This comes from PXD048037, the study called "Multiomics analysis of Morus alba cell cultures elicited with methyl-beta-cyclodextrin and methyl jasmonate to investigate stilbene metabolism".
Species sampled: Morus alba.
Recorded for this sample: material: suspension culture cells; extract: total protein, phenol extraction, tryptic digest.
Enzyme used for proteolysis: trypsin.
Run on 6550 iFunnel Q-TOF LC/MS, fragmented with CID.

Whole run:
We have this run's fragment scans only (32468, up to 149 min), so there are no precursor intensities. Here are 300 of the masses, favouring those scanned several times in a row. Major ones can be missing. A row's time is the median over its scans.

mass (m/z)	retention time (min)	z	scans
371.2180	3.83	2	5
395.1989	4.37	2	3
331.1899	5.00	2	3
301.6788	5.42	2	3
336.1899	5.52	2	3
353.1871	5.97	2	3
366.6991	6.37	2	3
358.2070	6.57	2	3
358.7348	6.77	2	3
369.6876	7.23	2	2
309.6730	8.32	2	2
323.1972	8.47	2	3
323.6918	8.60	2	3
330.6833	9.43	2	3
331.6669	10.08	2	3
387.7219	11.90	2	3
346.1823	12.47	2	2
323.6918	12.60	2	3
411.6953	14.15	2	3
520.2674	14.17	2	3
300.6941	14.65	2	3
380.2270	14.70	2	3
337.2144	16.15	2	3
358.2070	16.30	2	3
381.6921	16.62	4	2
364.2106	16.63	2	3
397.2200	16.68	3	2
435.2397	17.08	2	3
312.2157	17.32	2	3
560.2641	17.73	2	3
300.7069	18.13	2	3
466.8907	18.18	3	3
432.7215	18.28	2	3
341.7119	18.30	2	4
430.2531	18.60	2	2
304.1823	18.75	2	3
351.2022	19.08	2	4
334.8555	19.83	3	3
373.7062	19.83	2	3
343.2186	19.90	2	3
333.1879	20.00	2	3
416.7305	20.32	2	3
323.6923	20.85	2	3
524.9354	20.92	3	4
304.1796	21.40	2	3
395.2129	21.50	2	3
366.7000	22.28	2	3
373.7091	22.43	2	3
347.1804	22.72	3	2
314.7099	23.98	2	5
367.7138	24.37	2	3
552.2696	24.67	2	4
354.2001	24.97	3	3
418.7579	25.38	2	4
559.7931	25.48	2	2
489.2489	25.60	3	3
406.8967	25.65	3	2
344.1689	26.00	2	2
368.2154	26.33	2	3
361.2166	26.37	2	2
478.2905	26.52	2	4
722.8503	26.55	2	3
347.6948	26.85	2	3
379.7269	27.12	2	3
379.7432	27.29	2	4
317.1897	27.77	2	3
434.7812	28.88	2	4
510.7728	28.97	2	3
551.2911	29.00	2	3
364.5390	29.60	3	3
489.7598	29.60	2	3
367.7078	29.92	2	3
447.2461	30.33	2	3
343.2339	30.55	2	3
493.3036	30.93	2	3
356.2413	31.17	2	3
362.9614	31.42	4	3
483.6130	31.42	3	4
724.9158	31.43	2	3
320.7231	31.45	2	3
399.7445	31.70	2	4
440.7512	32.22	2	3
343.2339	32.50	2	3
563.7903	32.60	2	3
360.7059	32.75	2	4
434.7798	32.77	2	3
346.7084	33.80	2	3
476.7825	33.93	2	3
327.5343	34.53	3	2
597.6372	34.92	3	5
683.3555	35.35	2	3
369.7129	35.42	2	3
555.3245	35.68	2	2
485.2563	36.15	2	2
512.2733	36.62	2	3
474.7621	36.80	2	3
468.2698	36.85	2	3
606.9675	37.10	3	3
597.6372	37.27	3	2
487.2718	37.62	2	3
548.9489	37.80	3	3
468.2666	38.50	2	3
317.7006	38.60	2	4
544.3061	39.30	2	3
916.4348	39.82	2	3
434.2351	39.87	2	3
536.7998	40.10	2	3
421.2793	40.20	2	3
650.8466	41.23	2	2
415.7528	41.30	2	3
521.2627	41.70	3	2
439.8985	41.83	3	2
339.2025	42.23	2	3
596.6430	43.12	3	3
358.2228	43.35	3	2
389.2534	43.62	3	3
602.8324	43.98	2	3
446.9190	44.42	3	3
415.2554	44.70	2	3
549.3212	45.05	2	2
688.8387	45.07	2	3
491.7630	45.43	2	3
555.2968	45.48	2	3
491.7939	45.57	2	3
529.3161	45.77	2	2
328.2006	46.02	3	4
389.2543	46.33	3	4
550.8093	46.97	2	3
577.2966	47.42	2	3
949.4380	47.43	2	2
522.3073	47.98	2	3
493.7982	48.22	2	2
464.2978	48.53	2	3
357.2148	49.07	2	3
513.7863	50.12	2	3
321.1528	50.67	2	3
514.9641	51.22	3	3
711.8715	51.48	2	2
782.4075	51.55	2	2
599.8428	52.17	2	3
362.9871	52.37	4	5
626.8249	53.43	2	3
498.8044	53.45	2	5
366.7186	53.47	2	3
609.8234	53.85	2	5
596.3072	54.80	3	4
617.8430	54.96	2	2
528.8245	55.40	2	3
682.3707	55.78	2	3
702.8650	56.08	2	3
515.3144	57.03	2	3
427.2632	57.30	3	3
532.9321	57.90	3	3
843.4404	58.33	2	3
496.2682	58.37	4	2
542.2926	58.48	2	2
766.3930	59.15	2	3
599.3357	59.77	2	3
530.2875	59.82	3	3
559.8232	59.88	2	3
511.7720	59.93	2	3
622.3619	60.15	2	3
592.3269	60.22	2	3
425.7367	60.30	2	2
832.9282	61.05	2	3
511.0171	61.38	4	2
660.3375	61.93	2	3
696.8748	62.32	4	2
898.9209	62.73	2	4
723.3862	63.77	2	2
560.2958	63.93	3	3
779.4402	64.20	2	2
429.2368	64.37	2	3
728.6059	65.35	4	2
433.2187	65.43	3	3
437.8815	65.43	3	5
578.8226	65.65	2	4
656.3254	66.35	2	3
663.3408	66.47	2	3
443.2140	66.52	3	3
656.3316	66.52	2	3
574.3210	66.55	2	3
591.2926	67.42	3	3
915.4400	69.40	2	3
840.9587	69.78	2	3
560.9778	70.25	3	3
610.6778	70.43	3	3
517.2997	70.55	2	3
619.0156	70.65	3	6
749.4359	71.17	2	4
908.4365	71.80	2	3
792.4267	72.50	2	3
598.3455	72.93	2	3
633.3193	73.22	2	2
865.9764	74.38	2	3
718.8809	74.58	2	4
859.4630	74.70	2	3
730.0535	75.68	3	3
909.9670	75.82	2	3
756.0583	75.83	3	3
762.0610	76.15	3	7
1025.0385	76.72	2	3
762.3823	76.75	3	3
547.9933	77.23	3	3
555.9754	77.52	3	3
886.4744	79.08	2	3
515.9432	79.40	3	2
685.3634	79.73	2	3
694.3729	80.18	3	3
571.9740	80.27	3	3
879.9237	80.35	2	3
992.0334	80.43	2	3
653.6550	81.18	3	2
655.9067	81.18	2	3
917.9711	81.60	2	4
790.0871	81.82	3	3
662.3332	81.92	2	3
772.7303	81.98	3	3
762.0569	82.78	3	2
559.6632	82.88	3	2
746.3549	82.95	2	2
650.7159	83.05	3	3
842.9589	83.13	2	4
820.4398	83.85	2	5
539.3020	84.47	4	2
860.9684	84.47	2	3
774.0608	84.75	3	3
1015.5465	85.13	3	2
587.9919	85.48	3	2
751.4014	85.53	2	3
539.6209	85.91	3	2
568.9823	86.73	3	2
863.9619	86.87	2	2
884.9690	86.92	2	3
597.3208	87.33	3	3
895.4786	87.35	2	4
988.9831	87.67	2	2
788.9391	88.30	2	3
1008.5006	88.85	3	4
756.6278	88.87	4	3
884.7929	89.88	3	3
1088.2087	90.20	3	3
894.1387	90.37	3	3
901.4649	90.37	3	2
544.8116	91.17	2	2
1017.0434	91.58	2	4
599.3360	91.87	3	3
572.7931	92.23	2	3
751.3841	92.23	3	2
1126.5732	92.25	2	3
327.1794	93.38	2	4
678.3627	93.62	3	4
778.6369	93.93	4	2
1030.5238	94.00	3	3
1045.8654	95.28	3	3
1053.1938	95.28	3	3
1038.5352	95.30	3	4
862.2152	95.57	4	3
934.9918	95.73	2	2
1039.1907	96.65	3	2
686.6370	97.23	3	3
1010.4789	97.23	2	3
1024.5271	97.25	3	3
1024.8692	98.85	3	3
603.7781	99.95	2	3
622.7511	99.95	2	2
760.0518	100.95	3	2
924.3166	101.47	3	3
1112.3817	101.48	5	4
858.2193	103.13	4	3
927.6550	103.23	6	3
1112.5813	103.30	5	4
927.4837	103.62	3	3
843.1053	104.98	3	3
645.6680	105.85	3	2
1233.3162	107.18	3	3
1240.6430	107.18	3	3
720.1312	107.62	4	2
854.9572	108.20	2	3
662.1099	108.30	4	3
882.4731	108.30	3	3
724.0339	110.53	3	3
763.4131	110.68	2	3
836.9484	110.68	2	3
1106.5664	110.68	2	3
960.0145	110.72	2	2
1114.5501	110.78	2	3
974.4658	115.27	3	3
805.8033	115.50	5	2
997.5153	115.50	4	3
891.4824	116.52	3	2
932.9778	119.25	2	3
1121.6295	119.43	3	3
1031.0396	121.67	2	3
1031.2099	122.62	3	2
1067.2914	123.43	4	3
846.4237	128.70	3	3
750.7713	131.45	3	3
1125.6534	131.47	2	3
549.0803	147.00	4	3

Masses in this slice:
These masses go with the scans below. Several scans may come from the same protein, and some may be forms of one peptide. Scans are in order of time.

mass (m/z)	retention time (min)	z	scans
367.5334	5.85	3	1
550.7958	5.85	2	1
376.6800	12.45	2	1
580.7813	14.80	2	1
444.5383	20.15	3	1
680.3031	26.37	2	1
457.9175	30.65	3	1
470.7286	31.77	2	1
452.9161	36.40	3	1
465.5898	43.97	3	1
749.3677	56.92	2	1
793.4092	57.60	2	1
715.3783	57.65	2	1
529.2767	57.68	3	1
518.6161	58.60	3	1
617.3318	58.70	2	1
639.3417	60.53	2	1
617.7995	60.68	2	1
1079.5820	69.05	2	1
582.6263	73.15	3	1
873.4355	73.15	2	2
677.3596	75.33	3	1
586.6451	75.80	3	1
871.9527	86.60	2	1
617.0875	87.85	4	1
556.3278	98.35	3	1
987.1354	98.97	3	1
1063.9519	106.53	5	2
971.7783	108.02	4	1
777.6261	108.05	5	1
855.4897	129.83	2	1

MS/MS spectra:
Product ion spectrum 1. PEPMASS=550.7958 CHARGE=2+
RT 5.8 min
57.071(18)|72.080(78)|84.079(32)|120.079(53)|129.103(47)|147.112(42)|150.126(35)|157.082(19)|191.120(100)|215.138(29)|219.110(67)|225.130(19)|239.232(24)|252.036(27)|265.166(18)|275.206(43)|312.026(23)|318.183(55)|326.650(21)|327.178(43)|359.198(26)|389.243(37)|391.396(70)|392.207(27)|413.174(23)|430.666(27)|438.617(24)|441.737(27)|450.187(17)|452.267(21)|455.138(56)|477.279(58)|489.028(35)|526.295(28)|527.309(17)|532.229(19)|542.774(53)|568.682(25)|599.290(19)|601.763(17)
Best candidate: FAVQEHNKK
Posterior probability: 98%
Source protein: Cysteine proteinase inhibitor (L484_024003, W9RNY7, Morus notabilis)
Ions assigned:
72.080  V immonium
84.079  K-17 immonium
120.079  F immonium
129.103  y1-18
147.112  y1
191.120  a2
219.110  b2
275.206  y2
318.183  b3
389.243  y3
392.207  y6(2+)
441.737  y7(2+)
526.295  y4

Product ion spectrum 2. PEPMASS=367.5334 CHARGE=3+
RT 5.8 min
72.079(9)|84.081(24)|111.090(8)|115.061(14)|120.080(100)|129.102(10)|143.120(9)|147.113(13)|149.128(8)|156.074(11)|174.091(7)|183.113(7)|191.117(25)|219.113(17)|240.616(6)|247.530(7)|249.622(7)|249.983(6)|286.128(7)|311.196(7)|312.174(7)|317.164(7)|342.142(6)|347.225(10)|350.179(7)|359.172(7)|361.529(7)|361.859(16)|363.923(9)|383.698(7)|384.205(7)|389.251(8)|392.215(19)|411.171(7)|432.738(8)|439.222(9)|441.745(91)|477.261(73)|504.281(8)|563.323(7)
The same neutral mass as scan 1, in a different charge state and at about the same time. Shared peaks include that scan's b2, y1, y3, y6(2+) and y7(2+).
Best candidate: FAVQEHNKK
Posterior probability: 98%
Source protein: Cysteine proteinase inhibitor (L484_024003, W9RNY7, Morus notabilis)
Ions assigned:
72.079  V immonium
84.081  K-17 immonium
120.080  F immonium
129.102  y1-18
147.113  y1
191.117  a2
219.113  b2
361.529  p-18(3+)
361.859  p-17(3+)
383.698  y6-17(2+)
389.251  y3
392.215  y6(2+)
432.738  y7-18(2+)
441.745  y7(2+)
477.261  y8(2+)

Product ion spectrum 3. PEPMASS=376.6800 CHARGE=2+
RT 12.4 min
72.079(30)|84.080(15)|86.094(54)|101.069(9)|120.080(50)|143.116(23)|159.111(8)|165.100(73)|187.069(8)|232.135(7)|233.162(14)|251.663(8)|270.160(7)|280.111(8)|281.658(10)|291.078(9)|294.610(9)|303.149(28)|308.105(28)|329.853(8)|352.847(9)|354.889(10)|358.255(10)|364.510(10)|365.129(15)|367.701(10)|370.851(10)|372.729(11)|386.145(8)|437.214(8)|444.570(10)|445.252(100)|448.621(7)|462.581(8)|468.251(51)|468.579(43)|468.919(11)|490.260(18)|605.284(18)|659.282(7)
Best candidate: FC(cam)GGVGR
Posterior probability: 75%
Could also be: anything else [25%]
Source protein: 60S ribosomal protein L17-2 (L484_005471, W9S0F4, Morus notabilis), if the peptide is right
Ions assigned:
72.079  V immonium
120.080  F immonium
280.111  a2
303.149  y6(2+)
308.105  b2
365.129  b3
445.252  y5
605.284  y6

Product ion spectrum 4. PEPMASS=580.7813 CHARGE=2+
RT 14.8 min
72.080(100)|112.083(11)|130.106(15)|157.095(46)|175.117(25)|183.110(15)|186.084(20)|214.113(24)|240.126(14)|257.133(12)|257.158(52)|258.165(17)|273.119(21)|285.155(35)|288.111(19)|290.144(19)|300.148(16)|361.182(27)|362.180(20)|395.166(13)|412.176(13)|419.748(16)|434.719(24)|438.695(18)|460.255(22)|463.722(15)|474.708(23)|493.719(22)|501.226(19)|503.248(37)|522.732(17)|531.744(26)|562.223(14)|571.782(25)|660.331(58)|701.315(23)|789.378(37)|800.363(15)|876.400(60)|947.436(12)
Best candidate: VGGASEAEVGER
Posterior probability: 99%
Source protein: Chaperonin CPN60-like 2 (L484_005105, W9SI39, Morus notabilis)
Ions assigned:
72.080  V immonium
157.095  b2
175.117  y1
257.158  a4
273.119  int(GGAS)
285.155  b4
361.182  y3
460.255  y4
493.719  y10-18(2+)
501.226  b6
522.732  y11-17(2+)
571.782  p-18(2+)
660.331  y6
701.315  b8
789.378  y7
800.363  b9
876.400  y8
947.436  y9

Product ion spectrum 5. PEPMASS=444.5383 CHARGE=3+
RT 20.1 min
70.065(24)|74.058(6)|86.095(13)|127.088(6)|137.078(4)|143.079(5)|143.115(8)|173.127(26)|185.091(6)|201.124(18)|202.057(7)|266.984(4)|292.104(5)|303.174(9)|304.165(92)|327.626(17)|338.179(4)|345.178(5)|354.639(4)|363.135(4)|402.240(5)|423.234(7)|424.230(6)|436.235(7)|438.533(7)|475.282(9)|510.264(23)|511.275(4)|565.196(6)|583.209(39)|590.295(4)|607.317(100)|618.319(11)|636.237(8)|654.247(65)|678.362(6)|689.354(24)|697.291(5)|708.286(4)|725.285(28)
Best candidate: HTGDGDAAPSFTR
Posterior probability: 90%
Source protein: Cysteine proteinase inhibitor (L484_024003, W9RNY7, Morus notabilis)
Ions assigned:
70.065  P immonium
185.091  int(PS)
292.104  b6(2+)
304.165  y5(2+)
327.626  b7(2+)
423.234  y3
438.533  p-18(3+)
510.264  y4
565.196  b6-18
583.209  b6
590.295  y5-17
607.317  y5
636.237  b7-18
654.247  b7
678.362  y6
697.291  a8
725.285  b8

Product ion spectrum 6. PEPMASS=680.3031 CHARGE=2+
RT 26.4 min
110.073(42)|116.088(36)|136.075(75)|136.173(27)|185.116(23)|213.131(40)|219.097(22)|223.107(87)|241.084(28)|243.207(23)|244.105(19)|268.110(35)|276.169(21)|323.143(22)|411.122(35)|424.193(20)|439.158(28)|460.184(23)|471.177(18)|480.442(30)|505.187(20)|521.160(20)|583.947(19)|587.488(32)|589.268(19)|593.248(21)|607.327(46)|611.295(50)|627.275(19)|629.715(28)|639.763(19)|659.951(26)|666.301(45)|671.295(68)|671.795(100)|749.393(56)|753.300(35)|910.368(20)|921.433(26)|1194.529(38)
Best candidate: (fo)-HTGDGDAAPSFTR
Posterior probability: 90%
Source protein: Cysteine proteinase inhibitor (L484_024003, W9RNY7, Morus notabilis)
Ions assigned:
110.073  H immonium
276.169  y2
424.193  y8-17(2+)
439.158  b4
460.184  b10-18(2+)
589.268  y12-17(2+)
593.248  b12(2+)
607.327  y5
671.295  p-18(2+)
671.795  p-17(2+)
749.393  y7
921.433  y9
1194.529  y12

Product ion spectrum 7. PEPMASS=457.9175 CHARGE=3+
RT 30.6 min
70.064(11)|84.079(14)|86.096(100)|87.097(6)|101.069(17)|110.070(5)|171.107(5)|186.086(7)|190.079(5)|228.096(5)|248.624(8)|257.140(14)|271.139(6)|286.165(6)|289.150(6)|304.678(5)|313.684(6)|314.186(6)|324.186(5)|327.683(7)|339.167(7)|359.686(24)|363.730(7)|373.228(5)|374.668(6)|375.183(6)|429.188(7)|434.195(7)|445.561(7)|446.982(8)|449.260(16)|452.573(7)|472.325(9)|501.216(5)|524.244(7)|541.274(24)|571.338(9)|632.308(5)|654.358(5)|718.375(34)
Best candidate: GAGQNIIPSSTGAAK
Posterior probability: 60%
Could also be: anything else [40%]
Source protein: Glyceraldehyde-3-phosphate dehydrogenase (L484_023933, W9R0D7, Morus notabilis), if the peptide is right
Ions assigned:
70.064  P immonium
86.096  L/I immonium
101.069  a2
186.086  b3
524.244  b6-17
541.274  b6
654.358  b7
718.375  y8

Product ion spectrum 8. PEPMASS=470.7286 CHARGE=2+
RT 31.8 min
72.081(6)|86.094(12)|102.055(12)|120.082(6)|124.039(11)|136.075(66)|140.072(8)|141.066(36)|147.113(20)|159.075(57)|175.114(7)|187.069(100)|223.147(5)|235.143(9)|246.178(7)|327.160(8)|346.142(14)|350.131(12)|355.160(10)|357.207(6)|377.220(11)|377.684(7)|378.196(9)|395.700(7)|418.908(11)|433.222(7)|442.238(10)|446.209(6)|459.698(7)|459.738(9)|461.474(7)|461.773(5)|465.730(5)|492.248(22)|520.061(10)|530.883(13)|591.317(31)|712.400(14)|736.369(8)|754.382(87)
Best candidate: GEYVDMVK
Posterior probability: 99%
Source protein: Chaperonin CPN60-like 2 (L484_005105, W9SI39, Morus notabilis)
Ions assigned:
72.081  V immonium
102.055  E immonium
136.075  Y immonium
147.113  y1
159.075  a2
187.069  b2
246.178  y2
346.142  int(VDM)
350.131  b3
377.220  y3
492.248  y4
591.317  y5
736.369  y6-18
754.382  y6

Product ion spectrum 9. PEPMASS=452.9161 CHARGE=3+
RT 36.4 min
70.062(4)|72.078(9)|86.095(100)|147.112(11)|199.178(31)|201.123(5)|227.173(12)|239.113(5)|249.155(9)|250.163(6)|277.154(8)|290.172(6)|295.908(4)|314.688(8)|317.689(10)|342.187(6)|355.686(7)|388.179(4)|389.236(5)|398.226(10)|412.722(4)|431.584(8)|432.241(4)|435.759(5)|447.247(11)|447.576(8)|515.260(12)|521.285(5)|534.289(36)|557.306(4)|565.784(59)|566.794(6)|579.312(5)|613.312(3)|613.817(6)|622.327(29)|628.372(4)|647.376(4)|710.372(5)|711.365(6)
Best candidate: LLTHNMLSSNVK
Posterior probability: 99%
Source protein: TRM112-like protein (L484_003399, W9RVB7, Morus notabilis)
Ions assigned:
86.095  L/I immonium
147.112  y1
199.178  a2
201.123  int(LS)
227.173  b2
239.113  int(TH)
355.686  b6(2+)
515.260  y9(2+)
534.289  y5
565.784  y10(2+)
613.312  y11-18(2+)
613.817  y11-17(2+)
622.327  y11(2+)
647.376  y6
710.372  b6

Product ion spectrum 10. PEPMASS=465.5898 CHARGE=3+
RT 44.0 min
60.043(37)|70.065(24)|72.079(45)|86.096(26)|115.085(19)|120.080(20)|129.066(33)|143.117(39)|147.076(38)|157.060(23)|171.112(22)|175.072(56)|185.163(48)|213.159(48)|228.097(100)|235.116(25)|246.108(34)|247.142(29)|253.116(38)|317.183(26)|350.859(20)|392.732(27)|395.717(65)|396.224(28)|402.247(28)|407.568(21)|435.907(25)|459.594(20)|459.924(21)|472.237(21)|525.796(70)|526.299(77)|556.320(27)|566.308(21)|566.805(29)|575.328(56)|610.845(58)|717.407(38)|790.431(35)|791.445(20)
Best candidate: SSAVFIPHGPGAVR
Posterior probability: 90%
Source protein: Hypersensitive-induced response protein 1 (L484_001032, W9S324, Morus notabilis)
Ions assigned:
60.043  S immonium
70.065  P immonium
72.079  V immonium
86.096  L/I immonium
120.080  F immonium
129.066  int(GA)
143.117  int(AV-28)
147.076  a2
157.060  b2-18
171.112  int(AV)
175.072  b2
228.097  b3-18
246.108  b3
247.142  int(VF)
395.717  y8(2+)
402.247  y4
407.568  y12(3+)
525.796  y10(2+)
526.299  y10(2+) 13C
556.320  y6
575.328  y11(2+)
610.845  y12(2+)
790.431  y8

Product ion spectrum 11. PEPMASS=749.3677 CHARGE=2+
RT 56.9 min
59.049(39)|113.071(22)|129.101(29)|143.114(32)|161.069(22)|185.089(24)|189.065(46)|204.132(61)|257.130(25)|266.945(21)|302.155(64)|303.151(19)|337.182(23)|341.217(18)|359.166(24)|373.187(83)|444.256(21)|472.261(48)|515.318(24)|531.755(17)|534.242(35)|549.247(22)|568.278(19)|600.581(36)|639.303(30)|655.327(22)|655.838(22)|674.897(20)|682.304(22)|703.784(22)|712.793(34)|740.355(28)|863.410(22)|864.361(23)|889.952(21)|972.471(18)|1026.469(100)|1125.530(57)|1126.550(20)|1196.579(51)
Best candidate: GMLAVYNSLSEEGK
Posterior probability: 99%
Source protein: Acetohydroxy-acid reductoisomerase (L484_004803, W9R9X3, Morus notabilis)
Ions assigned:
129.101  y1-18
189.065  b2
204.132  y2
302.155  b3
373.187  b4
472.261  b5
549.247  y5
655.327  y12(2+)
740.355  p-18(2+)
863.410  y8
1026.469  y9
1125.530  y10
1196.579  y11

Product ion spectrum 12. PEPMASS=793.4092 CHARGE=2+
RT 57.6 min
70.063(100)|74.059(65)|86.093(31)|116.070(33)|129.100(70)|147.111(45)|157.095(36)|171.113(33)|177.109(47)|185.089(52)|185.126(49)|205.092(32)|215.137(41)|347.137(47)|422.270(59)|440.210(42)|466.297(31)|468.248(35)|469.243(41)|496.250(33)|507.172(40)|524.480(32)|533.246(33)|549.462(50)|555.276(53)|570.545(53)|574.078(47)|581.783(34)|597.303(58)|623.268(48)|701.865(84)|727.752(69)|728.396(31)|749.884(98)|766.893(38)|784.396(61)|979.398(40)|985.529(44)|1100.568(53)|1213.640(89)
Best candidate: SPTSLDFETSVFKK
Posterior probability: 99%
Source protein: Acetohydroxy-acid reductoisomerase (L484_004803, W9R9X3, Morus notabilis)
Ions assigned:
70.063  P immonium
74.059  T immonium
86.093  L/I immonium
129.100  y1-18
147.111  y1
157.095  a2
185.089  b2
422.270  y3
468.248  b5-18
749.884  y13(2+)
784.396  p-18(2+)
985.529  y8
1100.568  y9
1213.640  y10

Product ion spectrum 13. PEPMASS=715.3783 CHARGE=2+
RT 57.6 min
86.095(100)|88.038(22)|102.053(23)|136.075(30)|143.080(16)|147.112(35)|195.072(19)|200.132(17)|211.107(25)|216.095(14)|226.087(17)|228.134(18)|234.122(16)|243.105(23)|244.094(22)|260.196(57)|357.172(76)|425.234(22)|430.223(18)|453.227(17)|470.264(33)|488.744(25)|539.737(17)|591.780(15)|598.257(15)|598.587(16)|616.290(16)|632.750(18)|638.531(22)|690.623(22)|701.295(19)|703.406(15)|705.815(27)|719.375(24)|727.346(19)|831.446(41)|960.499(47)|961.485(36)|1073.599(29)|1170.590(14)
Best candidate: INELEQSINELK
Posterior probability: 99%
Source protein: dolichyl-P-Man:Man5GlcNAc2-PP-dolichol alpha-1,3-mannosyltransferase (L484_009089, W9QUA1, Morus notabilis)
Ions assigned:
86.095  L/I immonium
147.112  y1
211.107  b2-17
228.134  b2
244.094  int(NE)
260.196  y2
357.172  b3
453.227  b4-17
470.264  b4
703.406  y6
831.446  y7
960.499  y8
1073.599  y9

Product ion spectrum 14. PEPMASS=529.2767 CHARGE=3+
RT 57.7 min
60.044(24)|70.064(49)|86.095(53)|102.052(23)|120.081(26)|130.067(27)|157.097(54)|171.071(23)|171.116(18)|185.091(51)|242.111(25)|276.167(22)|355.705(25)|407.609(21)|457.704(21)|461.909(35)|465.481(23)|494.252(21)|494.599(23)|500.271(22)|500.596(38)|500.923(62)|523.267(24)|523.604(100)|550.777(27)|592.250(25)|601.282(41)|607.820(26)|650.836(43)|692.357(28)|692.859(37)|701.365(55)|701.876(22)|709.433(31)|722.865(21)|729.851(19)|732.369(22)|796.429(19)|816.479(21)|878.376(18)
Best candidate: SPTSLDFETSVFKK
Posterior probability: 90%
Source protein: Acetohydroxy-acid reductoisomerase (L484_004803, W9R9X3, Morus notabilis)
Ions assigned:
60.044  a1
70.064  P immonium
86.095  L/I immonium
120.081  F immonium
157.097  a2
185.091  b2
276.167  int(FK)
523.267  p-18(3+)
523.604  p-17(3+)
550.777  y9(2+)
601.282  b6
650.836  y11(2+)
692.357  y12-18(2+)
692.859  y12-17(2+)
701.365  y12(2+)
709.433  y6

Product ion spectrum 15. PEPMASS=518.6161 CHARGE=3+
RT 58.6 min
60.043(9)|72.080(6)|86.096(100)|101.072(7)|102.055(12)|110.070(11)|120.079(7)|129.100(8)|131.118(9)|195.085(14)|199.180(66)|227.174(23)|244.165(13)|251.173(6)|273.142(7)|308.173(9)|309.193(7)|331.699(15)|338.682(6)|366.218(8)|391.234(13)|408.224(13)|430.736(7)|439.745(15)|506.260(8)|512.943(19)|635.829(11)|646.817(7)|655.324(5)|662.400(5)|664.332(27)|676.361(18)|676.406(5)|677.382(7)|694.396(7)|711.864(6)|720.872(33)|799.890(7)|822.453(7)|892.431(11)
Best candidate: LLGHLQSEGLDFPK
Posterior probability: 99%
Source protein: Acetohydroxy-acid reductoisomerase (L484_004803, W9R9X3, Morus notabilis)
Ions assigned:
60.043  S immonium
86.096  L/I immonium
102.055  E immonium
110.070  H immonium
120.079  F immonium
129.100  y1-18
195.085  int(GH)
199.180  a2
227.174  b2
244.165  y2
331.699  b6(2+)
338.682  y6(2+)
366.218  b7-18(2+)
391.234  y3
430.736  b8-18(2+)
439.745  b8(2+)
506.260  y4
512.943  p-17(3+)
635.829  y11(2+)
655.324  y12-18(2+)
662.400  b6
664.332  y12(2+)
676.361  y6
711.864  y13-18(2+)
720.872  y13(2+)
892.431  y8

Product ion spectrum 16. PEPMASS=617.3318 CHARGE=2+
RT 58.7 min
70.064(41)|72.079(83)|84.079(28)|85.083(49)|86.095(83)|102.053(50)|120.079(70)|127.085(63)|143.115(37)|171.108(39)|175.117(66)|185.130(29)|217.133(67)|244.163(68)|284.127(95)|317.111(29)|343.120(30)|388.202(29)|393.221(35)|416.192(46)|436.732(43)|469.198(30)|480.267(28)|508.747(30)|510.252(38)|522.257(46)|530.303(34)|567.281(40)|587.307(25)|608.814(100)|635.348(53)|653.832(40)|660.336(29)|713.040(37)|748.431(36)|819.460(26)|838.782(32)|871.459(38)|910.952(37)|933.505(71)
Best candidate: K(carb)ENALLEFAR
Posterior probability: 85%
Could also be: anything else [15%]
Source protein: Cysteine proteinase inhibitor (L484_024003, W9RNY7, Morus notabilis)
Ions assigned:
86.095  L/I immonium
102.053  E immonium
120.079  F immonium
175.117  y1
284.127  b2-17
393.221  y3
469.198  b4-17
522.257  y4
608.814  p-17(2+)
635.348  y5
748.431  y6
819.460  y7
933.505  y8

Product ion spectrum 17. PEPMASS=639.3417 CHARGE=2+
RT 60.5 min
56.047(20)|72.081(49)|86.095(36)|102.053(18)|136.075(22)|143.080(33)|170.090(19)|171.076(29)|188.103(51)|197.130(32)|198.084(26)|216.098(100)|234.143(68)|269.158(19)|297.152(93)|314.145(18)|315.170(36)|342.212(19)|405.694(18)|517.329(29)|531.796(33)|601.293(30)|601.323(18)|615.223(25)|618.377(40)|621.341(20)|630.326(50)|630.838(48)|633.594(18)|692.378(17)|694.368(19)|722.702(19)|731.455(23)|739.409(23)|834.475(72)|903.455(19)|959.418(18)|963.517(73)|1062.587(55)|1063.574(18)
Best candidate: NTVECITGIISK
Posterior probability: 99%
Source protein: Acetohydroxy-acid reductoisomerase (L484_004803, W9R9X3, Morus notabilis)
Ions assigned:
72.081  V immonium
86.095  L/I immonium
188.103  a2
198.084  b2-18
216.098  b2
234.143  y2
297.152  b3-18
315.170  b3
517.329  y5
531.796  y10(2+)
618.377  y6
630.326  p-18(2+)
630.838  p-17(2+)
731.455  y7
834.475  y8
963.517  y9
1062.587  y10

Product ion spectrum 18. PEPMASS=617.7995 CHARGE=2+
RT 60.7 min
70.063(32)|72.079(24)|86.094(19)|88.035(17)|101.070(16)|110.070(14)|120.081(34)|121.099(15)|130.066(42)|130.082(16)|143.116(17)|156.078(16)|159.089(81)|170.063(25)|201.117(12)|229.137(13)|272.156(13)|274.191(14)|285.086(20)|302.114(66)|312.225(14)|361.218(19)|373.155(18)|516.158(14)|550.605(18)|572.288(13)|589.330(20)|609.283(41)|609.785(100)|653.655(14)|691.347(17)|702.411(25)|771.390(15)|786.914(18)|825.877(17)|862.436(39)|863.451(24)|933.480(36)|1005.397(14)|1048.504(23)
Best candidate: WDAC(cam)LDLSVR
Posterior probability: 99%
Source protein: MICOS complex subunit Mic10 (L484_008307, W9R0A6, Morus notabilis)
Ions assigned:
72.079  V immonium
86.094  L/I immonium
159.089  W immonium
274.191  y2
302.114  b2
361.218  y3
373.155  b3
589.330  y5
609.283  p-17(2+)
702.411  y6
862.436  y7
933.480  y8
1048.504  y9

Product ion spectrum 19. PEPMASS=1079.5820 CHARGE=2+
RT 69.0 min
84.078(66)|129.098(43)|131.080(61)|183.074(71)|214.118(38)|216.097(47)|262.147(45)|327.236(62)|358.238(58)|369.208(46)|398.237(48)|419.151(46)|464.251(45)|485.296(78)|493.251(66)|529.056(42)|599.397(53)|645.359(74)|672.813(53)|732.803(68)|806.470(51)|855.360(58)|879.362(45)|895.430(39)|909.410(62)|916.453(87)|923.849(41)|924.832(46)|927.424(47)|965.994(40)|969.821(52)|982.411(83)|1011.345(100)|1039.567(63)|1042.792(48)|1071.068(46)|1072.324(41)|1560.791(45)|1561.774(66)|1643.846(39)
Best candidate: KVVISAPSADAPMFVVGVNEK
Posterior probability: 90%
Source protein: Glyceraldehyde-3-phosphate dehydrogenase (L484_023933, W9R0D7, Morus notabilis)
Ions assigned:
327.236  b3
645.359  y6
916.453  y18(2+)
965.994  y19(2+)
1039.567  b11
1071.068  p-17(2+)
1560.791  y15

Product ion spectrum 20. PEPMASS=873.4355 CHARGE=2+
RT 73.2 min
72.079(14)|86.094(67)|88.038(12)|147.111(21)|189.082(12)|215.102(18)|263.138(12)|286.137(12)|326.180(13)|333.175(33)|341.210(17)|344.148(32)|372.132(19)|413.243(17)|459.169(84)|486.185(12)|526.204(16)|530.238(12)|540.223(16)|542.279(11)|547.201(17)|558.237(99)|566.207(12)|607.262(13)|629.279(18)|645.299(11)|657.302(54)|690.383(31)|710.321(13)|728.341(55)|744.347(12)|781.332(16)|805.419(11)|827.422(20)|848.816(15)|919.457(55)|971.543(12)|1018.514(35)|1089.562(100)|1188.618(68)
Best candidate: DDIDVVAVNDPFIDAK
Posterior probability: 99%
Source protein: Glyceraldehyde-3-phosphate dehydrogenase (L484_023933, W9R0D7, Morus notabilis)
Ions assigned:
72.079  V immonium
86.094  L/I immonium
88.038  a1
147.111  y1
215.102  int(DV)
333.175  y3
344.148  b3
459.169  b4
540.223  b5-18
558.237  b5
657.302  b6
690.383  y6
710.321  b7-18
728.341  b7
805.419  y7
827.422  b8
919.457  y8
1018.514  y9
1089.562  y10
1188.618  y11

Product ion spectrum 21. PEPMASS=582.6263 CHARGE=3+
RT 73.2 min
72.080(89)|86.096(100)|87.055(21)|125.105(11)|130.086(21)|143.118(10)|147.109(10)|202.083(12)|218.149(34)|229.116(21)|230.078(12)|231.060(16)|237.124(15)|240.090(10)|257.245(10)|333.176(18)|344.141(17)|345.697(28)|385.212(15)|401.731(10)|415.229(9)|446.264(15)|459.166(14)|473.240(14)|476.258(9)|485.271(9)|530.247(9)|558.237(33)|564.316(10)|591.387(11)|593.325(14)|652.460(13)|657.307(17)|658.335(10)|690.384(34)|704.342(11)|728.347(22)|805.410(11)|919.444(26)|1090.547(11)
The same neutral mass as scan 20, at another charge and at about the same time. The peaks in common include scan 20's b4, b5, b6, b7, y3, y6, y7 and y8.
Best candidate: DDIDVVAVNDPFIDAK
Posterior probability: 99%
Source protein: Glyceraldehyde-3-phosphate dehydrogenase (L484_023933, W9R0D7, Morus notabilis)
Ions assigned:
72.080  V immonium
86.096  L/I immonium
87.055  N immonium
130.086  y1-17
202.083  int(ND-28)
218.149  y2
229.116  int(DI)
230.078  int(ND)
231.060  b2
333.176  y3
344.141  b3
345.697  y6(2+)
446.264  y4
459.166  b4
473.240  int(DPFI)
530.247  a5
558.237  b5
593.325  y5
657.307  b6
690.384  y6
728.347  b7
805.410  y7
919.444  y8

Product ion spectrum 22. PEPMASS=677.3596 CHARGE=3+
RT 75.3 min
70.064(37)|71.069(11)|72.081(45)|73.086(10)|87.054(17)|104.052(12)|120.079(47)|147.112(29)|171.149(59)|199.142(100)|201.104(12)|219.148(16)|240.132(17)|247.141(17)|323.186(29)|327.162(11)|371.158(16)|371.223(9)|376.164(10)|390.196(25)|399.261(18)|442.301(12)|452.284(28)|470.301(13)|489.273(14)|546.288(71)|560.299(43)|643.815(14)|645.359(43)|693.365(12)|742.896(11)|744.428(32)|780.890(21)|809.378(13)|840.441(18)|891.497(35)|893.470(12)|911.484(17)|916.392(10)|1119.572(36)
Compared with scan 19, the neutral mass is about 128.09 Da lighter. The peaks in common include scan 19's y6. Moved by the same mass: scan 19's b3 to 199.142 (b2 here), b11 to 911.484 (b10 here).
Best candidate: VVISAPSADAPMFVVGVNEK
Posterior probability: 99%
Source protein: Glyceraldehyde-3-phosphate dehydrogenase (L484_023933, W9R0D7, Morus notabilis)
Ions assigned:
70.064  P immonium
72.081  V immonium
104.052  M immonium
120.079  F immonium
147.112  y1
171.149  a2
199.142  b2
323.186  y6(2+)
371.158  int(PSAD)
390.196  y3
399.261  b4
442.301  a5
452.284  b5-18
470.301  b5
489.273  y4
546.288  y5
560.299  y10(2+)
645.359  y6
744.428  y7
780.890  y15(2+)
840.441  b9
891.497  y8
893.470  b10-18
911.484  b10
1119.572  y10

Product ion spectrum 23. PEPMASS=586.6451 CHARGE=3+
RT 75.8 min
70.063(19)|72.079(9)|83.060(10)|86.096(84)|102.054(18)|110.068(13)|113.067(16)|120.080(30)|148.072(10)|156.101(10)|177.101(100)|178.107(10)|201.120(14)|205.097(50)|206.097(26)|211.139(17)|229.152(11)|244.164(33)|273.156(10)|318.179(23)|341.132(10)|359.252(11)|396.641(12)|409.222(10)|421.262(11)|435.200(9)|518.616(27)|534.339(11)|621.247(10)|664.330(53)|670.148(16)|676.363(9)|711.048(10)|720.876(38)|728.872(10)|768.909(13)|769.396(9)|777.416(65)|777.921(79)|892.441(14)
Relative to scan 15, the neutral mass is about 204.09 Da heavier. Recurring here: scan 15's y2, y6, y8, y12(2+) and y13(2+).
Best candidate: GFLLGHLQSEGLDFPK
Posterior probability: 85%
Could also be: anything else [15%]
Source protein: Acetohydroxy-acid reductoisomerase (L484_004803, W9R9X3, Morus notabilis)
Ions assigned:
70.063  P immonium
86.096  L/I immonium
102.054  E immonium
110.068  H immonium
120.080  F immonium
177.101  a2
205.097  b2
244.164  y2
318.179  b3
518.616  y14(3+)
664.330  y12(2+)
676.363  y6
720.876  y13(2+)
768.909  y14-17(2+)
777.416  y14(2+)
777.921  y14(2+) 13C
892.441  y8

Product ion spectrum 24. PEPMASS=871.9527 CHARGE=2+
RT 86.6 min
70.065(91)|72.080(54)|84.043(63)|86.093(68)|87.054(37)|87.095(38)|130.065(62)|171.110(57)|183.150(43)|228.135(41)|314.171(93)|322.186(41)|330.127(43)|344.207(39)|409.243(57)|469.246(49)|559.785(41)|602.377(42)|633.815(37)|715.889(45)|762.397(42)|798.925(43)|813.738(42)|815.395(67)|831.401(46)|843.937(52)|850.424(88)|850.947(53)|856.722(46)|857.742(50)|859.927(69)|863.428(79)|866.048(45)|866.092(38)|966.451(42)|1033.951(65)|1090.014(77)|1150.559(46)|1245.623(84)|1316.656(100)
Best candidate: EIALATYNGEVLFFR
Posterior probability: 90%
Source protein: DEX1 C-terminal domain-containing protein (L484_023609, W9RPK0, Morus notabilis)
Ions assigned:
72.080  V immonium
84.043  E-18 immonium
86.093  L/I immonium
87.054  N immonium
314.171  b3
322.186  y2
409.243  b4-18
469.246  y3
762.397  b7
798.925  y14-17(2+)
863.428  p-17(2+)
1245.623  y10
1316.656  y11

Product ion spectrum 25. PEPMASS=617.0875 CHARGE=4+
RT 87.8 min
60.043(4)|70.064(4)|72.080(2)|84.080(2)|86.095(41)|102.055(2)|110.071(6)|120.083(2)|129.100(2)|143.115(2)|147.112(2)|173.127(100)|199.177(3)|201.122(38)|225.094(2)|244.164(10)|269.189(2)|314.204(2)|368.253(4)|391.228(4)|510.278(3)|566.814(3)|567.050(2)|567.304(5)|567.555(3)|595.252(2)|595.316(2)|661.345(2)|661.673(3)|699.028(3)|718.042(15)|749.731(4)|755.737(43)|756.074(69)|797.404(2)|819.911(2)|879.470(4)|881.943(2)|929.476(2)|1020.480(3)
Best candidate: SILGLSHGFLLGHLQSEGLDFPK
Posterior probability: 90%
Source protein: Acetohydroxy-acid reductoisomerase (L484_004803, W9R9X3, Morus notabilis)
Ions assigned:
60.043  a1
70.064  P immonium
84.080  K-17 immonium
86.095  L/I immonium
102.055  E immonium
110.071  H immonium
120.083  F immonium
129.100  y1-18
147.112  y1
173.127  a2
201.122  b2
244.164  y2
314.204  b3
391.228  y3
567.050  y21(4+)
567.304  y10(2+)
661.345  y18(3+)
661.673  y18(3+) 13C
699.028  y19(3+)
718.042  y20(3+)
755.737  y21(3+)
756.074  y21(3+) 13C
879.470  y16(2+)
1020.480  y9

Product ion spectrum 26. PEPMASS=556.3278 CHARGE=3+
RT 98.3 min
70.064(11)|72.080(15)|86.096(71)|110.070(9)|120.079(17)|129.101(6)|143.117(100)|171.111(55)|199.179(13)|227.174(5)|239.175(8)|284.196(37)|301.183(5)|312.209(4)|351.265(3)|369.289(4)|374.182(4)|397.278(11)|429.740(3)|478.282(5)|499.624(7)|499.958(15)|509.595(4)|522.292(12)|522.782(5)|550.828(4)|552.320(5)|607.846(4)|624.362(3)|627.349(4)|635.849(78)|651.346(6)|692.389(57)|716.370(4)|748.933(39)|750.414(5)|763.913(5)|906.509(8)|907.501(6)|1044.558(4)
Best candidate: GILLGAVHGVVESLFR
Posterior probability: 90%
Source protein: Acetohydroxy-acid reductoisomerase (L484_004803, W9R9X3, Morus notabilis)
Ions assigned:
72.080  V immonium
86.096  L/I immonium
110.070  H immonium
120.079  F immonium
143.117  a2
171.111  b2
199.179  int(IL-28)
227.174  int(IL)
284.196  b3
369.289  a4
397.278  b4
499.624  y14(3+)
522.292  y9(2+)
607.846  b13-18(2+)
635.849  y12(2+)
651.346  y5
692.389  y13(2+)
748.933  y14(2+)
750.414  y6
906.509  y8

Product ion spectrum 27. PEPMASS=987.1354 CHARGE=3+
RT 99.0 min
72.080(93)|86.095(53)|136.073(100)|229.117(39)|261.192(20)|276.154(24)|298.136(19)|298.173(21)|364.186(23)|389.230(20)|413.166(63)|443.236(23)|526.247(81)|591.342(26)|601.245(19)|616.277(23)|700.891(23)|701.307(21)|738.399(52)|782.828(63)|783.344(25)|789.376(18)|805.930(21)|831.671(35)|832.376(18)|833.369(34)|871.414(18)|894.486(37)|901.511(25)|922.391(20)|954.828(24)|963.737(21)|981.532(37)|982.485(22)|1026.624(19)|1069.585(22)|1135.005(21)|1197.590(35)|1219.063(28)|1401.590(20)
Best candidate: DPAEIPWGDYGAEYVVESSGVFTTIEK
Posterior probability: 90%
Source protein: Glyceraldehyde-3-phosphate dehydrogenase (L484_023933, W9R0D7, Morus notabilis)
Ions assigned:
72.080  V immonium
86.095  L/I immonium
136.073  Y immonium
229.117  int(VE)
276.154  y2
298.136  int(PAE)
413.166  b4
526.247  b5
738.399  y6
871.414  y16-17(2+)
894.486  y8
981.532  y9
1197.590  y11
1401.590  b13

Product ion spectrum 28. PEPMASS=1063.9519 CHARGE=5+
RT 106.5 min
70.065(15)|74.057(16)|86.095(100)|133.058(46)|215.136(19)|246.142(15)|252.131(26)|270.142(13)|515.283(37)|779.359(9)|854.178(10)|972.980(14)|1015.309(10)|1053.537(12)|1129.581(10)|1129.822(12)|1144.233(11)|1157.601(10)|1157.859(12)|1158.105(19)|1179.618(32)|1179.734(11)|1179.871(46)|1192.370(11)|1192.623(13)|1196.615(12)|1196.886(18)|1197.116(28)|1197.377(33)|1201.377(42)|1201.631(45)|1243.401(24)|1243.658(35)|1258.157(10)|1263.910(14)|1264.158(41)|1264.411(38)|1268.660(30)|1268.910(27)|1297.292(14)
Best candidate: unknown

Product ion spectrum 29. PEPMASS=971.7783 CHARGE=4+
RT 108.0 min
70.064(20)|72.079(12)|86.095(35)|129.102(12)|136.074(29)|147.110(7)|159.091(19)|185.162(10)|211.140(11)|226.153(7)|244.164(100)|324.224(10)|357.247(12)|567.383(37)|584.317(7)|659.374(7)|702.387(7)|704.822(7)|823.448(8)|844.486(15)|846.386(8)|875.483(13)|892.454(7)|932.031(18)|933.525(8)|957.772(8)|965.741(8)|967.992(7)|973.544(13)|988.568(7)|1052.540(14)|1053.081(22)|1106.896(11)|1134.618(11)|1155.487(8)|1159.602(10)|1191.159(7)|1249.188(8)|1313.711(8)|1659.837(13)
Best candidate: VPVLVHHNKPLAESQVILEYIDETWENYPILPK
Posterior probability: 90%
Source protein: a variant or close relative of glutathione transferase (L484_023664, W9RGX0, Morus notabilis)
Ions assigned:
70.064  P immonium
72.079  V immonium
86.095  L/I immonium
129.102  y1-18
136.074  Y immonium
147.110  y1
159.091  W immonium
211.140  int(PL)
226.153  y2-18
244.164  y2
324.224  int(PIL)
357.247  y3
567.383  y5
844.486  y7
875.483  b23(3+)
973.544  y8
1159.602  y9

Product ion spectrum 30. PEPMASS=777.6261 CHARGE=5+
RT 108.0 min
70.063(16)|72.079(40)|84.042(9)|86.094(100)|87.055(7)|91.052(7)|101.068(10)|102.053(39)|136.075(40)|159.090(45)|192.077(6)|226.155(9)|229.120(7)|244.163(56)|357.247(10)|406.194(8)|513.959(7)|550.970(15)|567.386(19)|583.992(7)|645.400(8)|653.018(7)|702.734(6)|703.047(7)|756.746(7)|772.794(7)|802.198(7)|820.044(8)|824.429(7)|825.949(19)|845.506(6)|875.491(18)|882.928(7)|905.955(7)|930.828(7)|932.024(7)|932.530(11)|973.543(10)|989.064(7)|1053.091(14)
Same neutral mass as scan 29, in a different charge state and at about the same time. Recurring here: that scan's b23(3+), y2, y3, y5 and y8.
Best candidate: VPVLVHHNKPLAESQVILEYIDETWENYPILPK
Posterior probability: 60%
Could also be: anything else [40%]
Source protein: a variant or close relative of glutathione transferase (L484_023664, W9RGX0, Morus notabilis), if the peptide is right
Ions assigned:
70.063  P immonium
72.079  V immonium
86.094  L/I immonium
87.055  N immonium
136.075  Y immonium
159.090  W immonium
226.155  y2-18
244.163  y2
357.247  y3
406.194  int(LEY)
567.386  y5
645.400  b6
875.491  b23(3+)
973.543  y8

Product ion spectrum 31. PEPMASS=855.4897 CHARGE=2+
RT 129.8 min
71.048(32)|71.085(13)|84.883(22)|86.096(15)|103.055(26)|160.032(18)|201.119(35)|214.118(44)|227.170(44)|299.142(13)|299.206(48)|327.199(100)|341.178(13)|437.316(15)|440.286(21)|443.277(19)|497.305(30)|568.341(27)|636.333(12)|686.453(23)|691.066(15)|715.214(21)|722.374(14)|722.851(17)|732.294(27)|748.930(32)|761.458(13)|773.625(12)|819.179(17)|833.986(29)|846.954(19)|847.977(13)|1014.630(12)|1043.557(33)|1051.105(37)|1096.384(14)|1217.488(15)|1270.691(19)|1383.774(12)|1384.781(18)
Best candidate: (carb)-GILLGAVHGVVESLFR
Posterior probability: 40%
Could also be: anything else [60%]
Source protein: Acetohydroxy-acid reductoisomerase (L484_004803, W9R9X3, Morus notabilis), if the peptide is right
Ions assigned:
86.096  L/I immonium
214.118  b2
299.206  a3
327.199  b3
440.286  b4
497.305  b5
568.341  b6
748.930  y14(2+)
1043.557  y9
1270.691  y12
1383.774  y13
1384.781  y13 13C

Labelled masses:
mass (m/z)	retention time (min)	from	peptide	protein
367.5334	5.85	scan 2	FAVQEHNKK	Cysteine proteinase inhibitor (W9RNY7)
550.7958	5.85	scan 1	FAVQEHNKK	Cysteine proteinase inhibitor (W9RNY7)
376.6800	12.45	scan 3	FC(cam)GGVGR (uncertain)	60S ribosomal protein L17-2 (W9S0F4), if the peptide is right
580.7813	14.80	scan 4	VGGASEAEVGER	Chaperonin CPN60-like 2 (W9SI39)
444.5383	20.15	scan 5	HTGDGDAAPSFTR	Cysteine proteinase inhibitor (W9RNY7)
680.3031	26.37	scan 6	(fo)-HTGDGDAAPSFTR	Cysteine proteinase inhibitor (W9RNY7)
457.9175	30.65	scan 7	GAGQNIIPSSTGAAK (uncertain)	Glyceraldehyde-3-phosphate dehydrogenase (W9R0D7), if the peptide is right
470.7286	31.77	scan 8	GEYVDMVK	Chaperonin CPN60-like 2 (W9SI39)
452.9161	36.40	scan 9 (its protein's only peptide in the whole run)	LLTHNMLSSNVK	TRM112-like protein (W9RVB7) (rests on one peptide)
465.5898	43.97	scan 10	SSAVFIPHGPGAVR	Hypersensitive-induced response protein 1 (W9S324)
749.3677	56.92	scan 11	GMLAVYNSLSEEGK	Acetohydroxy-acid reductoisomerase (W9R9X3)
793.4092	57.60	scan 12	SPTSLDFETSVFKK	Acetohydroxy-acid reductoisomerase (W9R9X3)
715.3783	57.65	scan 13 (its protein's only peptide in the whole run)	INELEQSINELK	dolichyl-P-Man:Man5GlcNAc2-PP-dolichol alpha-1,3-mannosyltransferase (W9QUA1) (rests on one peptide)
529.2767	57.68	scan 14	SPTSLDFETSVFKK	Acetohydroxy-acid reductoisomerase (W9R9X3)
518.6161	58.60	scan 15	LLGHLQSEGLDFPK	Acetohydroxy-acid reductoisomerase (W9R9X3)
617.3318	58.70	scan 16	K(carb)ENALLEFAR	Cysteine proteinase inhibitor (W9RNY7)
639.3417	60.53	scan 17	NTVECITGIISK	Acetohydroxy-acid reductoisomerase (W9R9X3)
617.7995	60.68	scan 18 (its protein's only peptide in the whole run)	WDAC(cam)LDLSVR	MICOS complex subunit Mic10 (W9R0A6) (rests on one peptide)
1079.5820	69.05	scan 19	KVVISAPSADAPMFVVGVNEK	Glyceraldehyde-3-phosphate dehydrogenase (W9R0D7)
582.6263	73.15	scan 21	DDIDVVAVNDPFIDAK	Glyceraldehyde-3-phosphate dehydrogenase (W9R0D7)
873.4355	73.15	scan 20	DDIDVVAVNDPFIDAK	Glyceraldehyde-3-phosphate dehydrogenase (W9R0D7)
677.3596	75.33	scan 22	VVISAPSADAPMFVVGVNEK	Glyceraldehyde-3-phosphate dehydrogenase (W9R0D7)
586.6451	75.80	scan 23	GFLLGHLQSEGLDFPK	Acetohydroxy-acid reductoisomerase (W9R9X3)
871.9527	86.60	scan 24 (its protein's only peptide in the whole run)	EIALATYNGEVLFFR	DEX1 C-terminal domain-containing protein (W9RPK0) (rests on one peptide)
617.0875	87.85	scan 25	SILGLSHGFLLGHLQSEGLDFPK	Acetohydroxy-acid reductoisomerase (W9R9X3)
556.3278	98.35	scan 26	GILLGAVHGVVESLFR	Acetohydroxy-acid reductoisomerase (W9R9X3)
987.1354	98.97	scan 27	DPAEIPWGDYGAEYVVESSGVFTTIEK	Glyceraldehyde-3-phosphate dehydrogenase (W9R0D7)
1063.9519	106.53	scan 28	unassigned	-
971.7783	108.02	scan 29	VPVLVHHNKPLAESQVILEYIDETWENYPILPK	a variant or close relative of glutathione transferase (W9RGX0)
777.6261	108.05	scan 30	VPVLVHHNKPLAESQVILEYIDETWENYPILPK (uncertain)	a variant or close relative of glutathione transferase (W9RGX0), if the peptide is right
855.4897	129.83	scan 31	(carb)-GILLGAVHGVVESLFR (only a guess)	Acetohydroxy-acid reductoisomerase (W9R9X3), if the peptide is right

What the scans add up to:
- Scans 1, 2, 5, 6 and 16: 3 peptides of Cysteine proteinase inhibitor (L484_024003, W9RNY7, Morus notabilis). These scans cover residues 60-77 and 126-138 of its 239 residues.
- Scans 4 and 8: 2 peptides of Chaperonin CPN60-like 2 (L484_005105, W9SI39, Morus notabilis). These scans cover residues 366-377 and 469-476 of its 528 residues.
- Scans 11, 12, 14, 15, 17, 23, 25 and 26: 7 peptides of Acetohydroxy-acid reductoisomerase (L484_004803, W9R9X3, Morus notabilis). These scans cover residues 68-81, 206-228, 307-322, 337-348 and 354-367 of its 427 residues. Scan 31 may belong here too.
- Scans 19, 20, 21, 22 and 27: 4 peptides of Glyceraldehyde-3-phosphate dehydrogenase (L484_023933, W9R0D7, Morus notabilis). These scans cover residues 126-141, 182-208 and 219-239 of its 440 residues. Scan 7 may belong here too.